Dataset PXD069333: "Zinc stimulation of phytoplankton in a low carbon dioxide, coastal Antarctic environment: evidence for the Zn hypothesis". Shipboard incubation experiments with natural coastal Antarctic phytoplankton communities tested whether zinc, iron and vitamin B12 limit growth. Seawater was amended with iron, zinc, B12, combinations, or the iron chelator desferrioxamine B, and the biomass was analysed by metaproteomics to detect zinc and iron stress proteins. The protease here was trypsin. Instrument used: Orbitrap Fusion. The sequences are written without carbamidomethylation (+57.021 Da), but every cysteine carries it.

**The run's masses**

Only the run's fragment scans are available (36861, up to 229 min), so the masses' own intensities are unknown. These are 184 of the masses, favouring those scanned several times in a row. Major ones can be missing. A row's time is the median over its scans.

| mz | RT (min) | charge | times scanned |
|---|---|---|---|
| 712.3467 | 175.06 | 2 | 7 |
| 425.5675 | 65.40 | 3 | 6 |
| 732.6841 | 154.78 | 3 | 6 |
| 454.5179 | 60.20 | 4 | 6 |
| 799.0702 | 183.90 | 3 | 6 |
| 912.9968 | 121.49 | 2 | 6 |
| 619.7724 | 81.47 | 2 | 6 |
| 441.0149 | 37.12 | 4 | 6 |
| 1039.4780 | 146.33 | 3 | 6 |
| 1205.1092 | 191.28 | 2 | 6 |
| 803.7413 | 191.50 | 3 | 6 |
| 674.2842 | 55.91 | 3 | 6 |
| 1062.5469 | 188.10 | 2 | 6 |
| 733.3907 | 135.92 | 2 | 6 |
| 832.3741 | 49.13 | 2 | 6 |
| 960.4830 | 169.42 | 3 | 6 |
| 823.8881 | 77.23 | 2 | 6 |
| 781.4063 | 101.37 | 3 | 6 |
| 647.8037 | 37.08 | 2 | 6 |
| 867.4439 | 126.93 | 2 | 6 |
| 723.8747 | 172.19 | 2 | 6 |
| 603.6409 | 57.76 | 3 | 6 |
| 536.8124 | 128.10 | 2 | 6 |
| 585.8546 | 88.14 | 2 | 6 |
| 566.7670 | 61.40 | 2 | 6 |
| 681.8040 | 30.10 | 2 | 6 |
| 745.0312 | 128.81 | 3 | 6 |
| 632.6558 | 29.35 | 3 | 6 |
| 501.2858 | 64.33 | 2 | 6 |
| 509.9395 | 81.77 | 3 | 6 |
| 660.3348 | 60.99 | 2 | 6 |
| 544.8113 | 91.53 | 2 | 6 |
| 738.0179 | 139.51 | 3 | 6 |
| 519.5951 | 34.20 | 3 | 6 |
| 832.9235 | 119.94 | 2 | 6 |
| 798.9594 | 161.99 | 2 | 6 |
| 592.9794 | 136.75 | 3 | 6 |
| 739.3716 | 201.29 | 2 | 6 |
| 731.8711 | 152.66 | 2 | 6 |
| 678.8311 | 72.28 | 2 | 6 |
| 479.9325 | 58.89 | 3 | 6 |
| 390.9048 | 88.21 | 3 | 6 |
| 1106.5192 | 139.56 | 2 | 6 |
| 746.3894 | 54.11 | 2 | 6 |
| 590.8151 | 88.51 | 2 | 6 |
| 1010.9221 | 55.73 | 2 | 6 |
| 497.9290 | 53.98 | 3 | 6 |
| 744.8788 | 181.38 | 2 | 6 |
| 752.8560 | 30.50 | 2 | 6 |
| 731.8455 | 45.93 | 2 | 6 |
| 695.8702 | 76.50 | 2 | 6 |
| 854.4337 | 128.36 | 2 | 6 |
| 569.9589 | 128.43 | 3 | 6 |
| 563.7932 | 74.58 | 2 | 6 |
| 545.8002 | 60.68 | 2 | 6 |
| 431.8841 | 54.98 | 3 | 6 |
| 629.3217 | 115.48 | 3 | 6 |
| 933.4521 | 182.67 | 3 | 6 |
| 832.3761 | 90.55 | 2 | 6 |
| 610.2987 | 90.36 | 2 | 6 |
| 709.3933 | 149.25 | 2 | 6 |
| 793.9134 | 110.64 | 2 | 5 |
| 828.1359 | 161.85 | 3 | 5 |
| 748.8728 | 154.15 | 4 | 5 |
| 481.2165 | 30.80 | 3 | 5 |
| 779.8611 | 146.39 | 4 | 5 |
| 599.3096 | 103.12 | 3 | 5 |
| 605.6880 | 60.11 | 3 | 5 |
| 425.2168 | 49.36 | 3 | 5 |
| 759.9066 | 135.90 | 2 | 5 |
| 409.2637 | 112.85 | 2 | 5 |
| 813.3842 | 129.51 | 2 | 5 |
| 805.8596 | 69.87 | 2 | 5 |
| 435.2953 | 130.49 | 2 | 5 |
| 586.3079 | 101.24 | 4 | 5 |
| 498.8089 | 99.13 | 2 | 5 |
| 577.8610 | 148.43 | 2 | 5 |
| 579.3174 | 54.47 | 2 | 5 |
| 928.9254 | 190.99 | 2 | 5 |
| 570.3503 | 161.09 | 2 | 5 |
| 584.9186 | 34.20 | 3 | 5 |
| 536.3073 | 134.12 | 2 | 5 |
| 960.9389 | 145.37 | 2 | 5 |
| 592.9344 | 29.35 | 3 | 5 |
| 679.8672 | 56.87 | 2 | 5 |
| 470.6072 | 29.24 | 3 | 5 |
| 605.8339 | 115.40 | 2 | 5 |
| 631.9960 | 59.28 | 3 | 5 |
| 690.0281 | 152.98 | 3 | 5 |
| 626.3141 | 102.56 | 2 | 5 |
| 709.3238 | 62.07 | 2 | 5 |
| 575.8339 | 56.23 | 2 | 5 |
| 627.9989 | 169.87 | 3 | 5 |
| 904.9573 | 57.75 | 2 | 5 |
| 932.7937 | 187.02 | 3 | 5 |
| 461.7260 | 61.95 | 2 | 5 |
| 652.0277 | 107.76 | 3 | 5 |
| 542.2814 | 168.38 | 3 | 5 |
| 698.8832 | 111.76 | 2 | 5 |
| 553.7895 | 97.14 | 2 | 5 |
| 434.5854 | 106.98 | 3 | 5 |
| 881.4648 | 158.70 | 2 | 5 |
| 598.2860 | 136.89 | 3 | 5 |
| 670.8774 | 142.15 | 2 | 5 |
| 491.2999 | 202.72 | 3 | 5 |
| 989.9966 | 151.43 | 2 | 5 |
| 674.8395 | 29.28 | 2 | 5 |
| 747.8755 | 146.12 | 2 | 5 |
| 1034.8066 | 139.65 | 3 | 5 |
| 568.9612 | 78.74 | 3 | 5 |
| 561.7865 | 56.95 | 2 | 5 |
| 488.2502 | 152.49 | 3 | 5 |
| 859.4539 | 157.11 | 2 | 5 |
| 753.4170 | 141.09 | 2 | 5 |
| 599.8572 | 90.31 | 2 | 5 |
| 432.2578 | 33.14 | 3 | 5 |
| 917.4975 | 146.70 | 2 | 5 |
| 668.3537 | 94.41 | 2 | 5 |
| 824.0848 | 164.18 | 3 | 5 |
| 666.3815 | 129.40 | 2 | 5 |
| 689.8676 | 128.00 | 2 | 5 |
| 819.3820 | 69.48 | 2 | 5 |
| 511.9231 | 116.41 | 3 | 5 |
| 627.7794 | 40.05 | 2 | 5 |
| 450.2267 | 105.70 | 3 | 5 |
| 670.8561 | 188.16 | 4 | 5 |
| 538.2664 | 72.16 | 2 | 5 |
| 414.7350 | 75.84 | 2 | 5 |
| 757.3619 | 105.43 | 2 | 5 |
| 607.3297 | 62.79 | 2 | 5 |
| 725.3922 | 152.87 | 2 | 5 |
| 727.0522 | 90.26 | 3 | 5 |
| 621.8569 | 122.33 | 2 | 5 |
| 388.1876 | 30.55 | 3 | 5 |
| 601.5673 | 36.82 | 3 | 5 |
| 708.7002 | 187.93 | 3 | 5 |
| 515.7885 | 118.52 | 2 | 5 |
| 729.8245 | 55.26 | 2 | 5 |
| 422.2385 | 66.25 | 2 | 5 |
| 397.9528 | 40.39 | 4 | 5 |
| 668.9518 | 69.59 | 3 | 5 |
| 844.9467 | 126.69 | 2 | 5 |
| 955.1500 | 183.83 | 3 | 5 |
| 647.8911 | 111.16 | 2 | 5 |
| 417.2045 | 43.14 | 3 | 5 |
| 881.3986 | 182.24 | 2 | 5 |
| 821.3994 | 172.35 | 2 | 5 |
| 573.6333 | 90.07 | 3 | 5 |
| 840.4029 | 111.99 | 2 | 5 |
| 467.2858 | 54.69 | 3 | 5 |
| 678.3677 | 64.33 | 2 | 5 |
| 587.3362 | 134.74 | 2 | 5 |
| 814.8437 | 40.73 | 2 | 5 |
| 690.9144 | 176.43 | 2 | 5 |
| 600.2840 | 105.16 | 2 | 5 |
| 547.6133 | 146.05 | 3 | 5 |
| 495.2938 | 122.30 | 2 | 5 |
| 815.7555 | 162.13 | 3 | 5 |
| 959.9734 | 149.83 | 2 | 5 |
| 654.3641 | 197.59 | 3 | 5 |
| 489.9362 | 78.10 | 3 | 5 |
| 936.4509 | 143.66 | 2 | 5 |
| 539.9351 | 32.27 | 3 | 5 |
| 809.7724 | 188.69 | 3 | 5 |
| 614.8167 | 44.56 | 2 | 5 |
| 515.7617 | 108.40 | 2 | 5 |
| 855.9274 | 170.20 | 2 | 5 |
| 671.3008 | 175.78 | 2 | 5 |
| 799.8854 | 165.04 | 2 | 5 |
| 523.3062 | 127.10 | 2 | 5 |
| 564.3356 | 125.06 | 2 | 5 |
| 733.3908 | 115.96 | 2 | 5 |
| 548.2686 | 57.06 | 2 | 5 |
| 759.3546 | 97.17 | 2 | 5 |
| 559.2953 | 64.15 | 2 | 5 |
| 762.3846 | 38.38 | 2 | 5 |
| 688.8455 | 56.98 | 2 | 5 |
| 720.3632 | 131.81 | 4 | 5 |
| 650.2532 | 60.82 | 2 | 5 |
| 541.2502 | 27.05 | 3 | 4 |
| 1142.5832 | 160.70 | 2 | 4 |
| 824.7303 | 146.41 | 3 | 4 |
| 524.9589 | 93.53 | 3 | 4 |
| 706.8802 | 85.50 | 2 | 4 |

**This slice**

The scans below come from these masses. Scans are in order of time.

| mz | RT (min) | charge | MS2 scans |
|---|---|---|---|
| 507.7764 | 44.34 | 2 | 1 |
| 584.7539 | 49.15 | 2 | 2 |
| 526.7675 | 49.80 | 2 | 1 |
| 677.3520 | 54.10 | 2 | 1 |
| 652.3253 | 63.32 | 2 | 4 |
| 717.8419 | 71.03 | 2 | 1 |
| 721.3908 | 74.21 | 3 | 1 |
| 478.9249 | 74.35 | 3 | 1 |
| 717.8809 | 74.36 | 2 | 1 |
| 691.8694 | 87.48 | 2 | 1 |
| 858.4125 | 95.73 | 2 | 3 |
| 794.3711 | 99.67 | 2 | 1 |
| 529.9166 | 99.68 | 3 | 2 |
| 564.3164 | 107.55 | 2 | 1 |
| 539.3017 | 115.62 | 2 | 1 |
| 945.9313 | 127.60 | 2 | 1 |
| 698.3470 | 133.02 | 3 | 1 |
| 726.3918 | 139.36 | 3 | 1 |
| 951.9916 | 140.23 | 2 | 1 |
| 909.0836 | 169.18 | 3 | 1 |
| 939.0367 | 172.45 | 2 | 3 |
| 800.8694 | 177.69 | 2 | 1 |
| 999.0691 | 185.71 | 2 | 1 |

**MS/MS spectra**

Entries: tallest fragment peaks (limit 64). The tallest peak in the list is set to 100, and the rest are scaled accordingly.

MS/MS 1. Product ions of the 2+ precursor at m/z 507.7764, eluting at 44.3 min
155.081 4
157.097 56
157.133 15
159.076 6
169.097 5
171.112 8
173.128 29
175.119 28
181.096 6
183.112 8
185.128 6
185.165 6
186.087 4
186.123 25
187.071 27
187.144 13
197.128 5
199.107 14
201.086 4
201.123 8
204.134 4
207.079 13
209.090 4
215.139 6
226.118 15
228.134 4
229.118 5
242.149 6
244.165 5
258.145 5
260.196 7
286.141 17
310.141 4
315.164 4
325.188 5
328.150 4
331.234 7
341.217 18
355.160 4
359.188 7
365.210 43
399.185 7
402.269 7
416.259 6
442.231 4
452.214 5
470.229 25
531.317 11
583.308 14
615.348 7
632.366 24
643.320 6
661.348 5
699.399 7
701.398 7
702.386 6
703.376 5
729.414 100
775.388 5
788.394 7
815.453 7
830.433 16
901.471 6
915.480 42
Assignments:
260.196: y2
331.234: y3
402.269: y4
531.317: y5
632.366: y6
729.414: y7
365.210: y7++
915.480: y9
157.097: b2
286.141: b3
258.145: a3
157.133: int. AL-CO
159.076: int. GE-CO
171.112: int. PT-CO
181.096: int. PT-H2O
185.128: int. AL
187.071: int. GE
199.107: int. PT
201.086: int. EA
310.141: int. EPT-H2O
328.150: int. EPT
399.185: int. PTEA
583.308: int. PTEAAL
First choice: VGEPTEAALK, 99%

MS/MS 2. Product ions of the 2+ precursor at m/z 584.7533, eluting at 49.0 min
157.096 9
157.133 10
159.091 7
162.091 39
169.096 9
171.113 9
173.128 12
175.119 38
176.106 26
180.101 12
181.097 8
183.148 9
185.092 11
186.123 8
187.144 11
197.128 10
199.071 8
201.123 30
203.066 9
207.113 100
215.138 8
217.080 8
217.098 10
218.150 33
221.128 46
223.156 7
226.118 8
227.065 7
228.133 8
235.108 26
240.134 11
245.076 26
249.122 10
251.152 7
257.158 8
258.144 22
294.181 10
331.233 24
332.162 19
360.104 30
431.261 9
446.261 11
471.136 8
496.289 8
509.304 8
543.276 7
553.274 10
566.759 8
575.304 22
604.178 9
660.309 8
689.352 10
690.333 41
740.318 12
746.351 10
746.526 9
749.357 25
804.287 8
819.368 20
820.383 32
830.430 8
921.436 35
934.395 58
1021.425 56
Assignments:
218.150: y2
331.233: y3
446.261: y4
575.304: y5
690.333: y6
819.368: y7
934.395: y8
1021.425: y9
235.108: b2
201.123: y2-NH3
217.098: b2-H2O
207.113: a2
360.104: int. DED
First choice: FSDEDEDLAK, 99%

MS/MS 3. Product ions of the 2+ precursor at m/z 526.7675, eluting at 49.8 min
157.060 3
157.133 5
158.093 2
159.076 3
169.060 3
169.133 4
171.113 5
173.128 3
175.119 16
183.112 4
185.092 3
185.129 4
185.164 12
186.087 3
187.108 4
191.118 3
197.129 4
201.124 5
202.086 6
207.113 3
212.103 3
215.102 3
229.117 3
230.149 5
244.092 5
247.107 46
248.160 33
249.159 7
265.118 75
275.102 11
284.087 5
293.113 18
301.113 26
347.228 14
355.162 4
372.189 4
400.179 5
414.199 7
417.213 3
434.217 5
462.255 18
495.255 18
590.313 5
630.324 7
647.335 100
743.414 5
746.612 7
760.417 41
Assignments:
248.160: y2
347.228: y3
462.255: y4
590.313: y5
647.335: y6
760.417: y7
293.113: b2
230.149: y2-H2O
275.102: b2-H2O
265.118: a2
158.093: int. GQ-CO
171.113: int. LG
173.128: int. VT-CO
183.112: int. VT-H2O
186.087: int. GQ
187.108: int. DV-CO
201.124: int. VT
215.102: int. DV
244.092: int. QD
301.113: int. GQD
400.179: int. GQDV
414.199: int. LGQD
First choice: EYLGQDVTK, 99%

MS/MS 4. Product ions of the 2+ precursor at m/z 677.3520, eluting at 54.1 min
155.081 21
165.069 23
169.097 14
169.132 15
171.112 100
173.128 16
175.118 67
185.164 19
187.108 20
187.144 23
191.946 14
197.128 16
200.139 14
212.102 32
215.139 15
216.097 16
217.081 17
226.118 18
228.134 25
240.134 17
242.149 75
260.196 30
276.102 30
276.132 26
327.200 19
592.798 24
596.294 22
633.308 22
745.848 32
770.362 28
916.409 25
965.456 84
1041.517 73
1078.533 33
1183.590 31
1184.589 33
Assignments: none
First choice: no peptide assigned

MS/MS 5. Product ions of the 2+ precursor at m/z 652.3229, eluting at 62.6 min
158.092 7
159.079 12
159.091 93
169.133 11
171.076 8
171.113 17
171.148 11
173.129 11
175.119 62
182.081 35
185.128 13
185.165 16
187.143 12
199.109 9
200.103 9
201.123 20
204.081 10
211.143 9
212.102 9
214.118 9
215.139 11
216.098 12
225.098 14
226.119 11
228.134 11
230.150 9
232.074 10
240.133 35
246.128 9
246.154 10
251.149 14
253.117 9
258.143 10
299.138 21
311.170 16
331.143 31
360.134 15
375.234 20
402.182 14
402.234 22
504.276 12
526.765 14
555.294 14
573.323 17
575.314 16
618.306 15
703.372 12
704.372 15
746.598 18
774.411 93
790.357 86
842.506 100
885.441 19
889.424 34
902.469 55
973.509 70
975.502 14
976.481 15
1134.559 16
Assignments:
175.119: y1
575.314: y4
703.372: y5
774.411: y6
902.469: y8
973.509: y9
331.143: b3
402.182: b4
158.092: y1-NH3
885.441: y8-NH3
200.103: int. AAG
360.134: int. CAAG
First choice: VCAAGAAQPM(ox)RR, 98%

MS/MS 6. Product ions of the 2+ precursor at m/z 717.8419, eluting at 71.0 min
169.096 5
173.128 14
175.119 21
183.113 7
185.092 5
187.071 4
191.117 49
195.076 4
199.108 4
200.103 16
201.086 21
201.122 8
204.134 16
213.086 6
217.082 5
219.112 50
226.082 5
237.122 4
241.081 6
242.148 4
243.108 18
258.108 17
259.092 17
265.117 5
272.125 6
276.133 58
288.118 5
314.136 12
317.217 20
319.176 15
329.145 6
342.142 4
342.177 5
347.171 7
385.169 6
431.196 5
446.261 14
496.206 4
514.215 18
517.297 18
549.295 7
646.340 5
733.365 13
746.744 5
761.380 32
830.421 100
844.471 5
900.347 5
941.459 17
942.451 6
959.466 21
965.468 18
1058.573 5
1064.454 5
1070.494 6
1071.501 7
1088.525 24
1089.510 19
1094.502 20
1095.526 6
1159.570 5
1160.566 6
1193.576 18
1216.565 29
Assignments:
204.134: y2
317.217: y3
446.261: y4
517.297: y5
646.340: y6
733.365: y7
830.421: y8
959.466: y9
1216.565: y12
219.112: b2
276.133: b3
347.171: b4
941.459: y9-H2O
1070.494: y10-H2O
191.117: a2
319.176: a4
185.092: int. PS
200.103: int. AGA
201.086: int. AE
217.082: int. SE
241.081: int. EE-H2O
258.108: int. GAE
259.092: int. EE
288.118: int. SEA
314.136: int. EPS
329.145: int. AGAE
385.169: int. PSEA
514.215: int. PSEAE
1071.501: y10-H2O isotope
First choice: FAGAEEPSEAELGK, 99%

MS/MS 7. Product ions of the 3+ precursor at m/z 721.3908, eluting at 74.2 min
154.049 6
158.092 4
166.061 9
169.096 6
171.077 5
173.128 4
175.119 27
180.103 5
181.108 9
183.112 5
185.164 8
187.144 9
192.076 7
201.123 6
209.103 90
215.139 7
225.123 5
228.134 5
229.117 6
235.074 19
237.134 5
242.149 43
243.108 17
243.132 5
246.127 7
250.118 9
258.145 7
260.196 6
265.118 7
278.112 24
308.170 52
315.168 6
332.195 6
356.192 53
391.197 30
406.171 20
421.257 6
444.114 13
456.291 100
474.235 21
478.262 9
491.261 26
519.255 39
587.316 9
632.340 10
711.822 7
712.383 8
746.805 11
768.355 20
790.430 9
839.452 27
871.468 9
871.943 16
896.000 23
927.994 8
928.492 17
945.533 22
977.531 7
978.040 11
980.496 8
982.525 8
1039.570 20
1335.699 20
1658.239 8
Assignments:
175.119: y1
456.291: y4
982.525: y9
871.468: y16++
927.994: y17++
977.531: y18++
209.103: b2
308.170: b3
421.257: b4
158.092: y1-NH3
1335.699: y12-H2O
839.452: y16-CH4SO++
896.000: y17-CH4SO++
945.533: y18-CH4SO++
181.108: a2
315.168: int. NSI
928.492: y17++ isotope
978.040: y18++ isotope
First choice: AHVIVM(ox)AATNRPNSIDPALR, 90%

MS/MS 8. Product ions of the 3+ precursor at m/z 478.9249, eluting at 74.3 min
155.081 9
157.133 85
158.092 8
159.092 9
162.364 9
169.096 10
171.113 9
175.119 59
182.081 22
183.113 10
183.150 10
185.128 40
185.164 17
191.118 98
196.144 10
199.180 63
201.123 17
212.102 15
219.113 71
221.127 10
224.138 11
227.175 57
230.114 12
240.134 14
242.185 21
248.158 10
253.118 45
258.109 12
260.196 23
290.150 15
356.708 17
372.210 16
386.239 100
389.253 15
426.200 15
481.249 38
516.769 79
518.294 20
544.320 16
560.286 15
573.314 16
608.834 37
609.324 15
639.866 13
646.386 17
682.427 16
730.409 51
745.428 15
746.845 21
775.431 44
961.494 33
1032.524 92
Assignments:
175.119: y1
389.253: y3
518.294: y4
646.386: y5
775.431: y6
961.494: y8
481.249: y8++
1032.524: y9
516.769: y9++
573.314: y10++
608.834: y11++
219.113: b2
290.150: b3
158.092: y1-NH3
191.118: a2
157.133: int. AI-CO
185.128: int. AI
258.109: int. AGE
First choice: FAAIAGEEKEITR, 99%

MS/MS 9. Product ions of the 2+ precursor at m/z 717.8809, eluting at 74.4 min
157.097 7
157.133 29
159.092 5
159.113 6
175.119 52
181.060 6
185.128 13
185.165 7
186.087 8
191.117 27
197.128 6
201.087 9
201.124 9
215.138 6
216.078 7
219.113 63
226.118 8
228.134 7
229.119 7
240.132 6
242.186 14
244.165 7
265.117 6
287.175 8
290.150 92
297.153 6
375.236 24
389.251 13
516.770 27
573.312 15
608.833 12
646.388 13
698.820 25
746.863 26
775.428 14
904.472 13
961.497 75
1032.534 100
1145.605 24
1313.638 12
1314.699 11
The same neutral mass as scan 8, in a different charge state and at about the same time. The peaks in common include that scan's y3, y5, y6, y8, y9, y9++, y10++ and y11++.
Assignments:
175.119: y1
389.251: y3
646.388: y5
775.428: y6
904.472: y7
961.497: y8
1032.534: y9
516.770: y9++
1145.605: y10
573.312: y10++
608.833: y11++
219.113: b2
290.150: b3
191.117: a2
157.133: int. AI-CO
185.128: int. AI
197.128: int. IT-H2O
215.138: int. IT
First choice: FAAIAGEEKEITR, 99%

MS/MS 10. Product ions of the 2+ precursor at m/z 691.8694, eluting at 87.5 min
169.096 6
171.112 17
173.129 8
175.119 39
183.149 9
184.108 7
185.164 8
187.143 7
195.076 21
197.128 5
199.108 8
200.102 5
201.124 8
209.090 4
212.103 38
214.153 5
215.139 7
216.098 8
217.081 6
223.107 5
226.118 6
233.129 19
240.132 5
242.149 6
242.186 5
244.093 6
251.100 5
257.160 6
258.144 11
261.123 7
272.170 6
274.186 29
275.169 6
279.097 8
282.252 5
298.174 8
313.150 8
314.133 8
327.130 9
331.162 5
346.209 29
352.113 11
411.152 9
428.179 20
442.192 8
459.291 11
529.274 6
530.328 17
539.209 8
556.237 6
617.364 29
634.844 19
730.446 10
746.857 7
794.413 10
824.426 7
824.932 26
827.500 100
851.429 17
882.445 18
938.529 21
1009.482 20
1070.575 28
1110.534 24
Assignments:
275.169: y2
346.209: y3
459.291: y4
530.328: y5
617.364: y6
730.446: y7
827.500: y8
1070.575: y10
634.844: y12++
212.103: b2
313.150: b3
428.179: b4
556.237: b5
257.160: y2-H2O
258.144: y2-NH3
938.529: y9-NH3
195.076: b2-NH3
411.152: b4-NH3
539.209: b5-NH3
184.108: a2
171.112: int. PT-CO
173.129: int. LS-CO
199.108: int. PT
200.102: int. AQ
201.124: int. LS
216.098: int. DQ-CO
217.081: int. TD
226.118: int. QP
244.093: int. DQ
298.174: int. PLS
314.133: int. PTD
442.192: int. PTDQ
First choice: NPTDQPLSALAQK, 99%

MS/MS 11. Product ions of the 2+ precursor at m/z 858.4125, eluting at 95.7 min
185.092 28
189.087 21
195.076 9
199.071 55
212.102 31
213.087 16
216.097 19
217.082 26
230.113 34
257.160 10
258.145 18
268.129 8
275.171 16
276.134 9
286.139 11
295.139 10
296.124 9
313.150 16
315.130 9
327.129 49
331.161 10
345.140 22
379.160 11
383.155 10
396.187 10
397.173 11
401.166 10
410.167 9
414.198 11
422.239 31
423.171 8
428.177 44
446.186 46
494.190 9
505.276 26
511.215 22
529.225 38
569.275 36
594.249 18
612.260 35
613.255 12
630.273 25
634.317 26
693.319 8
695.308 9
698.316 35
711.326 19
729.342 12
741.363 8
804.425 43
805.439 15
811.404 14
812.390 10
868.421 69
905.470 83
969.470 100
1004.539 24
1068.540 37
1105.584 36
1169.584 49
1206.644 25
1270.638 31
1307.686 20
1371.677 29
Assignments:
275.171: y2
422.239: y3
569.275: y4
698.316: y5
811.404: y6
868.421: y7
969.470: y8
1068.540: y9
1169.584: y10
1270.638: y11
1371.677: y12
217.082: b2
345.140: b3
446.186: b4
257.160: y2-H2O
258.145: y2-NH3
505.276: y4-CH4SO
634.317: y5-CH4SO
804.425: y7-CH4SO
905.470: y8-CH4SO
1004.539: y9-CH4SO
1105.584: y10-CH4SO
1307.686: y12-CH4SO
741.363: y13-H2O++
199.071: b2-H2O
327.129: b3-H2O
428.177: b4-H2O
529.225: b5-H2O
630.273: b6-H2O
729.342: b7-H2O
189.087: a2
212.102: int. TQ-H2O
230.113: int. TQ
276.134: int. FQ
313.150: int. TQT-H2O
331.161: int. TQT
423.171: int. M(ox)FQ
First choice: DTQTTTVTGIEM(ox)FQK, 99%

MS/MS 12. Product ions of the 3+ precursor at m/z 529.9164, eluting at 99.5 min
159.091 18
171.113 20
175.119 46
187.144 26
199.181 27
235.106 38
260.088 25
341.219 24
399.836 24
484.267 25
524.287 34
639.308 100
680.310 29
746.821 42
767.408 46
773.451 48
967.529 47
Assignments:
175.119: y1
524.287: y4
639.308: y5
767.408: y6
967.529: y8
484.267: y8++
260.088: b3
First choice: SGDEMTSLKDYVSR, 90%

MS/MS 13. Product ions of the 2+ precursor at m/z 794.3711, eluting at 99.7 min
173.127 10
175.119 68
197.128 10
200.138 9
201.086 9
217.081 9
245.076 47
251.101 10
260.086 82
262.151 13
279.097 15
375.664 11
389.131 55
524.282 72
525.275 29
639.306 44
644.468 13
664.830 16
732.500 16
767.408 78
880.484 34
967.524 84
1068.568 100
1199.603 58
Same neutral mass as scan 12, at another charge and at about the same time. The peaks in common include that scan's b3, y1, y4, y5, y6 and y8.
Assignments:
175.119: y1
262.151: y2
524.282: y4
639.306: y5
767.408: y6
880.484: y7
967.524: y8
1068.568: y9
1199.603: y10
664.830: y11++
260.086: b3
389.131: b4
217.081: int. DE-CO
245.076: int. DE
251.101: int. DY-CO
279.097: int. DY
First choice: SGDEMTSLKDYVSR, 99%

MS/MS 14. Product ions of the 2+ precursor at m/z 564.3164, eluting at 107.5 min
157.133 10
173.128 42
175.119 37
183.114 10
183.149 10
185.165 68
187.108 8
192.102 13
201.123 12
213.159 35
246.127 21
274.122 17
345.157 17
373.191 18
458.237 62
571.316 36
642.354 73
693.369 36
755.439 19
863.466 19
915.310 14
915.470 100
Assignments:
175.119: y1
458.237: y4
571.316: y5
642.354: y6
755.439: y7
915.470: y8
213.159: b2
373.191: b3
185.165: a2
246.127: int. IC-CO
274.122: int. IC
345.157: int. CLA
First choice: VICLALGPER, 99%

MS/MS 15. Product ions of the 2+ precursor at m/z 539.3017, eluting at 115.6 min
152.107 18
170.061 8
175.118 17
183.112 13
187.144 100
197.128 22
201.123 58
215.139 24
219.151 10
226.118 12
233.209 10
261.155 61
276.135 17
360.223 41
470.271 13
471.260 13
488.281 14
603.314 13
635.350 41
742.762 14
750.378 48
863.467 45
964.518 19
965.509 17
Assignments:
175.118: y1
488.281: y4
635.350: y5
750.378: y6
863.467: y7
964.518: y8
215.139: b2
470.271: y4-H2O
471.260: y4-NH3
197.128: b2-H2O
187.144: a2
First choice: LTIDFIAER, 98%

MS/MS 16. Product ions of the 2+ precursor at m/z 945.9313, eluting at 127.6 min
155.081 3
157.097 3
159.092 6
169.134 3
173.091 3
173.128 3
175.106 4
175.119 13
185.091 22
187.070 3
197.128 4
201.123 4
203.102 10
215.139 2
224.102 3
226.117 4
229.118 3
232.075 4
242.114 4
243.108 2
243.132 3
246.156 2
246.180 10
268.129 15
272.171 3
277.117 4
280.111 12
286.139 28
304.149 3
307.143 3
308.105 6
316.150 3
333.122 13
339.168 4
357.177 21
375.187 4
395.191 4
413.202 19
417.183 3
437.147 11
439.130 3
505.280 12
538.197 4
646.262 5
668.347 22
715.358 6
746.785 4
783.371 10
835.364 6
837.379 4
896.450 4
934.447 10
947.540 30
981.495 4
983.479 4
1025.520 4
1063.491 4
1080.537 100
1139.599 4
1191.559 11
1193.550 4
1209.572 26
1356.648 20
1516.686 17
Assignments:
246.180: y2
505.280: y4
668.347: y5
783.371: y6
896.450: y7
983.479: y8
1080.537: y9
1209.572: y10
1356.648: y11
1516.686: y12
203.102: b2
304.149: b3
375.187: b4
1191.559: y10-H2O
185.091: b2-H2O
286.139: b3-H2O
357.177: b4-H2O
175.106: a2
155.081: int. TA-H2O
173.091: int. TA
173.128: int. SL-CO
201.123: int. SL
229.118: int. LD
232.075: int. AC
277.117: int. FE
280.111: int. CF-CO
308.105: int. CF
316.150: int. SLD
333.122: int. TAC
413.202: int. PSLD
437.147: int. CFE
439.130: int. DYC
538.197: int. DYCV
First choice: TTTACFEPSLDYCVVK, 99%

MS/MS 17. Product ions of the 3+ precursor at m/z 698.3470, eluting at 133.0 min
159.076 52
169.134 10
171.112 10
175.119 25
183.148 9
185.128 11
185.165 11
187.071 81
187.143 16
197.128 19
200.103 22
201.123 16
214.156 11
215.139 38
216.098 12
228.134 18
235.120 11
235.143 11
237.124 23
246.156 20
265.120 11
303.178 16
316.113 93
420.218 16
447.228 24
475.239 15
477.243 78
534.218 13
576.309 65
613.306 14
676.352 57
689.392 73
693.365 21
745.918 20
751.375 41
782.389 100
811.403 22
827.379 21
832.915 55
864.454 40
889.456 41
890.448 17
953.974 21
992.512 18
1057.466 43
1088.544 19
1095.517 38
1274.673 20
Assignments:
175.119: y1
420.218: y4
477.243: y5
576.309: y6
689.392: y7
676.352: y13++
782.389: y15++
832.915: y16++
889.456: y17++
953.974: y18++
187.071: b2
316.113: b3
159.076: a2
185.128: int. AI
187.143: int. LT-CO
197.128: int. LT-H2O
215.139: int. LT
534.218: int. PDAID(na)
First choice: DAELTPDAIDQNVLVGGSTR with a sodium ion in place of a proton (+21.982 Da) (unlocalised), 90%

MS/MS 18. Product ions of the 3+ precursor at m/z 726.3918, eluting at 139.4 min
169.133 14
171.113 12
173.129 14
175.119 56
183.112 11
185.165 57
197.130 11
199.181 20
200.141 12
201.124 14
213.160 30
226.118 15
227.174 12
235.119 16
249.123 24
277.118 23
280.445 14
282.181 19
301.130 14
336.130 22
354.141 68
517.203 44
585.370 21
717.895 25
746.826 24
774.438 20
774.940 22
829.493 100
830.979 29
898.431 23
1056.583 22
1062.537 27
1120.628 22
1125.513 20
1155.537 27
Assignments:
175.119: y1
585.370: y5
829.493: y7
1120.628: y10
717.895: y14++
774.438: y15++
830.979: y16++
354.141: b3
517.203: b4
336.130: b3-H2O
171.113: int. IG
185.165: int. IV-CO
199.181: int. LI-CO
213.160: int. IV
227.174: int. LI
235.119: int. PH
301.130: int. HY
774.940: y15++ isotope
First choice: DTHYLIGSAVGPHPFPTIVR, 90%

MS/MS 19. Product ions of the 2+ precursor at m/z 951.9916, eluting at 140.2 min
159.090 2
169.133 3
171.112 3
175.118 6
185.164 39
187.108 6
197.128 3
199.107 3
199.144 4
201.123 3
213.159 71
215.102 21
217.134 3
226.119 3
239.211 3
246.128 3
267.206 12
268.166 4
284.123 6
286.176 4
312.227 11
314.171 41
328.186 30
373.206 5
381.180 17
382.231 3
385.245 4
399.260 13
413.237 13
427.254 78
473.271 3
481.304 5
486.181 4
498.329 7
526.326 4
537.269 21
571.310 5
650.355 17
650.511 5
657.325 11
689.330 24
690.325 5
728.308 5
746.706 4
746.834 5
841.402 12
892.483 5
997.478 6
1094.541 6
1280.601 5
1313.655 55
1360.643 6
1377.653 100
Assignments:
381.180: y3
537.269: y5
650.355: y6
892.483: y8
1094.541: y10
1280.601: y12
1377.653: y13
689.330: y13++
213.159: b2
312.227: b3
427.254: b4
526.326: b5
473.271: y5-CH4SO
1313.655: y13-CH4SO
185.164: a2
399.260: a4
498.329: a5
169.133: int. VP-CO
171.112: int. LG
187.108: int. VD-CO
197.128: int. VP
215.102: int. VD
284.123: int. PGE
314.171: int. VDV
328.186: int. LVD
413.237: int. ELLG
486.181: int. PGESD
First choice: VLVDVPGESDELLGVM(ox)SK, 99%

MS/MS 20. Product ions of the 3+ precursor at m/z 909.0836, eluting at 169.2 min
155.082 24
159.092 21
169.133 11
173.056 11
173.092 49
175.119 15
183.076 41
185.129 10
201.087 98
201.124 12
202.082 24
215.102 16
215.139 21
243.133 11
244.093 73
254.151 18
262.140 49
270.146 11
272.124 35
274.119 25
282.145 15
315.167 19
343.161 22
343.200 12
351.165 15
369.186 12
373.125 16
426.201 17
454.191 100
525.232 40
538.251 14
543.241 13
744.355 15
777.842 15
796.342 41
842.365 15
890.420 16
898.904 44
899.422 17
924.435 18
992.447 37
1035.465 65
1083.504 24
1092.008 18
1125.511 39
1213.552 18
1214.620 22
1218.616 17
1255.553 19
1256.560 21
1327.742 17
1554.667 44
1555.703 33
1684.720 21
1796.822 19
Assignments:
262.140: y2
538.251: y4
796.342: y6
924.435: y7
1255.553: y10
1554.667: y13
777.842: y13++
842.365: y14++
1796.822: y15
898.904: y15++
1035.465: y17++
1092.008: y18++
1213.552: y21++
201.087: b2
543.241: b6
1083.504: y18-NH3++
183.076: b2-H2O
282.145: b3-H2O
454.191: b5-H2O
525.232: b6-H2O
173.092: a2
173.056: int. DG
185.129: int. AL
201.124: int. LS
215.102: int. VD
215.139: int. LE-CO
243.133: int. LE
244.093: int. DGA
272.124: int. VDG
274.119: int. SW
343.161: int. AVDG
159.092: imm W
1256.560: y10 isotope
First choice: EAVDGALSWLEGNQMAEKEEFEDK, 99%

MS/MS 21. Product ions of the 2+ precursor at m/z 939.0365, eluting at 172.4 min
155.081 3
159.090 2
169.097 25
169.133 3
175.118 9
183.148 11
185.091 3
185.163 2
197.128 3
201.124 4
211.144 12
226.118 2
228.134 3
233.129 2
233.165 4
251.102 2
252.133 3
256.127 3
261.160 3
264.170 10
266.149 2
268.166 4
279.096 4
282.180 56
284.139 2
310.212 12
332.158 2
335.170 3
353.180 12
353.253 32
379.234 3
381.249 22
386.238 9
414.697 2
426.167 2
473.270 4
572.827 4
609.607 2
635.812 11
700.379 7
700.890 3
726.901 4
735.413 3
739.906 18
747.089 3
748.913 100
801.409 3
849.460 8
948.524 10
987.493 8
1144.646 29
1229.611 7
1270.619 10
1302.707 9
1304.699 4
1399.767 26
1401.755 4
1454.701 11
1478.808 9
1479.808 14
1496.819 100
Assignments:
175.118: y1
735.413: y6
849.460: y7
948.524: y8
1144.646: y10
572.827: y10++
1302.707: y12
1399.767: y13
1496.819: y14
748.913: y14++
169.097: b2
282.180: b3
381.249: b4
1478.808: y14-H2O
739.906: y14-H2O++
264.170: b3-H2O
353.253: a4
155.081: int. PG
169.133: int. VP-CO
183.148: int. PL-CO
197.128: int. VP
211.144: int. PL
233.165: int. LF-CO
252.133: int. PPG
256.127: int. PGT
261.160: int. LF
310.212: int. PLV
353.180: int. PPGT
1479.808: y14-H2O isotope
First choice: APLVPPGTPVVNALFTQR, 99%

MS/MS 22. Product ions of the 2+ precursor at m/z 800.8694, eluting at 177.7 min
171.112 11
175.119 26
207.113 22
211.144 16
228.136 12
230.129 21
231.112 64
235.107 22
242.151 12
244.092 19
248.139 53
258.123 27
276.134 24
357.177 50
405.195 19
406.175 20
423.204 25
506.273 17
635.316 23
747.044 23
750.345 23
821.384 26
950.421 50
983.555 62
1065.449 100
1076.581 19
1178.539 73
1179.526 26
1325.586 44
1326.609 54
Assignments:
175.119: y1
506.273: y4
635.316: y5
750.345: y6
821.384: y7
950.421: y8
1065.449: y9
1178.539: y10
1325.586: y11
276.134: b2
423.204: b3
258.123: b2-H2O
405.195: b3-H2O
406.175: b3-NH3
248.139: a2
First choice: QFFLDEADEMLSR, 99%

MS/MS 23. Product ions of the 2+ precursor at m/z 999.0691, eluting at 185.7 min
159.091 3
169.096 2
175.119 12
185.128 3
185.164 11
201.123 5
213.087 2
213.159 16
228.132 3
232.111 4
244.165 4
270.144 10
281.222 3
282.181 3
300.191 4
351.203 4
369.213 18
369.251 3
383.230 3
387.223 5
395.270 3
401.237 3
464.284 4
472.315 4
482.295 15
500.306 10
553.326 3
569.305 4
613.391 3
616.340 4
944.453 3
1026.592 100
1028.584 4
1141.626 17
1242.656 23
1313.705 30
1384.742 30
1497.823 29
Assignments:
175.119: y1
616.340: y5
1026.592: y9
1141.626: y10
1242.656: y11
1313.705: y12
1384.742: y13
1497.823: y14
213.159: b2
300.191: b3
387.223: b4
500.306: b5
613.391: b6
282.181: b3-H2O
369.213: b4-H2O
482.295: b5-H2O
185.164: a2
472.315: a5
185.128: int. IA
201.123: int. LS
213.087: int. DP
369.251: int. IIAA
401.237: int. LSSI
First choice: VLSSIIAATDPSLLAQIER, 99%

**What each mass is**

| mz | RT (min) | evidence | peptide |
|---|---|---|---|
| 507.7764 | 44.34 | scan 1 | VGEPTEAALK |
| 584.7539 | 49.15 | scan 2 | FSDEDEDLAK |
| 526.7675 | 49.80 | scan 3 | EYLGQDVTK |
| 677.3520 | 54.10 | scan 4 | not assigned |
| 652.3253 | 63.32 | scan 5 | VCAAGAAQPM(ox)RR |
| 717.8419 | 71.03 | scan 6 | FAGAEEPSEAELGK |
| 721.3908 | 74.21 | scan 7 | AHVIVM(ox)AATNRPNSIDPALR |
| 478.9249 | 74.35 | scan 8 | FAAIAGEEKEITR |
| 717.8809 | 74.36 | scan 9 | FAAIAGEEKEITR |
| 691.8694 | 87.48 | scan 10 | NPTDQPLSALAQK |
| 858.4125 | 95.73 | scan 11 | DTQTTTVTGIEM(ox)FQK |
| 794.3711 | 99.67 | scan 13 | SGDEMTSLKDYVSR |
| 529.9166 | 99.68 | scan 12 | SGDEMTSLKDYVSR |
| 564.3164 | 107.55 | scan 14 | VICLALGPER |
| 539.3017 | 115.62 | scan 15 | LTIDFIAER |
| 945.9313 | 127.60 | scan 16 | TTTACFEPSLDYCVVK |
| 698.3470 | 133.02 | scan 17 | DAELTPDAIDQNVLVGGSTR with a sodium ion in place of a proton (+21.982 Da); the site is not settled |
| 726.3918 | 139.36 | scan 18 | DTHYLIGSAVGPHPFPTIVR |
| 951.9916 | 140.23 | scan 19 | VLVDVPGESDELLGVM(ox)SK |
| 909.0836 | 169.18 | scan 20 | EAVDGALSWLEGNQMAEKEEFEDK |
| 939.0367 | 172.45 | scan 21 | APLVPPGTPVVNALFTQR |
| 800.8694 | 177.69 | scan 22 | QFFLDEADEMLSR |
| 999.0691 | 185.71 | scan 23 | VLSSIIAATDPSLLAQIER |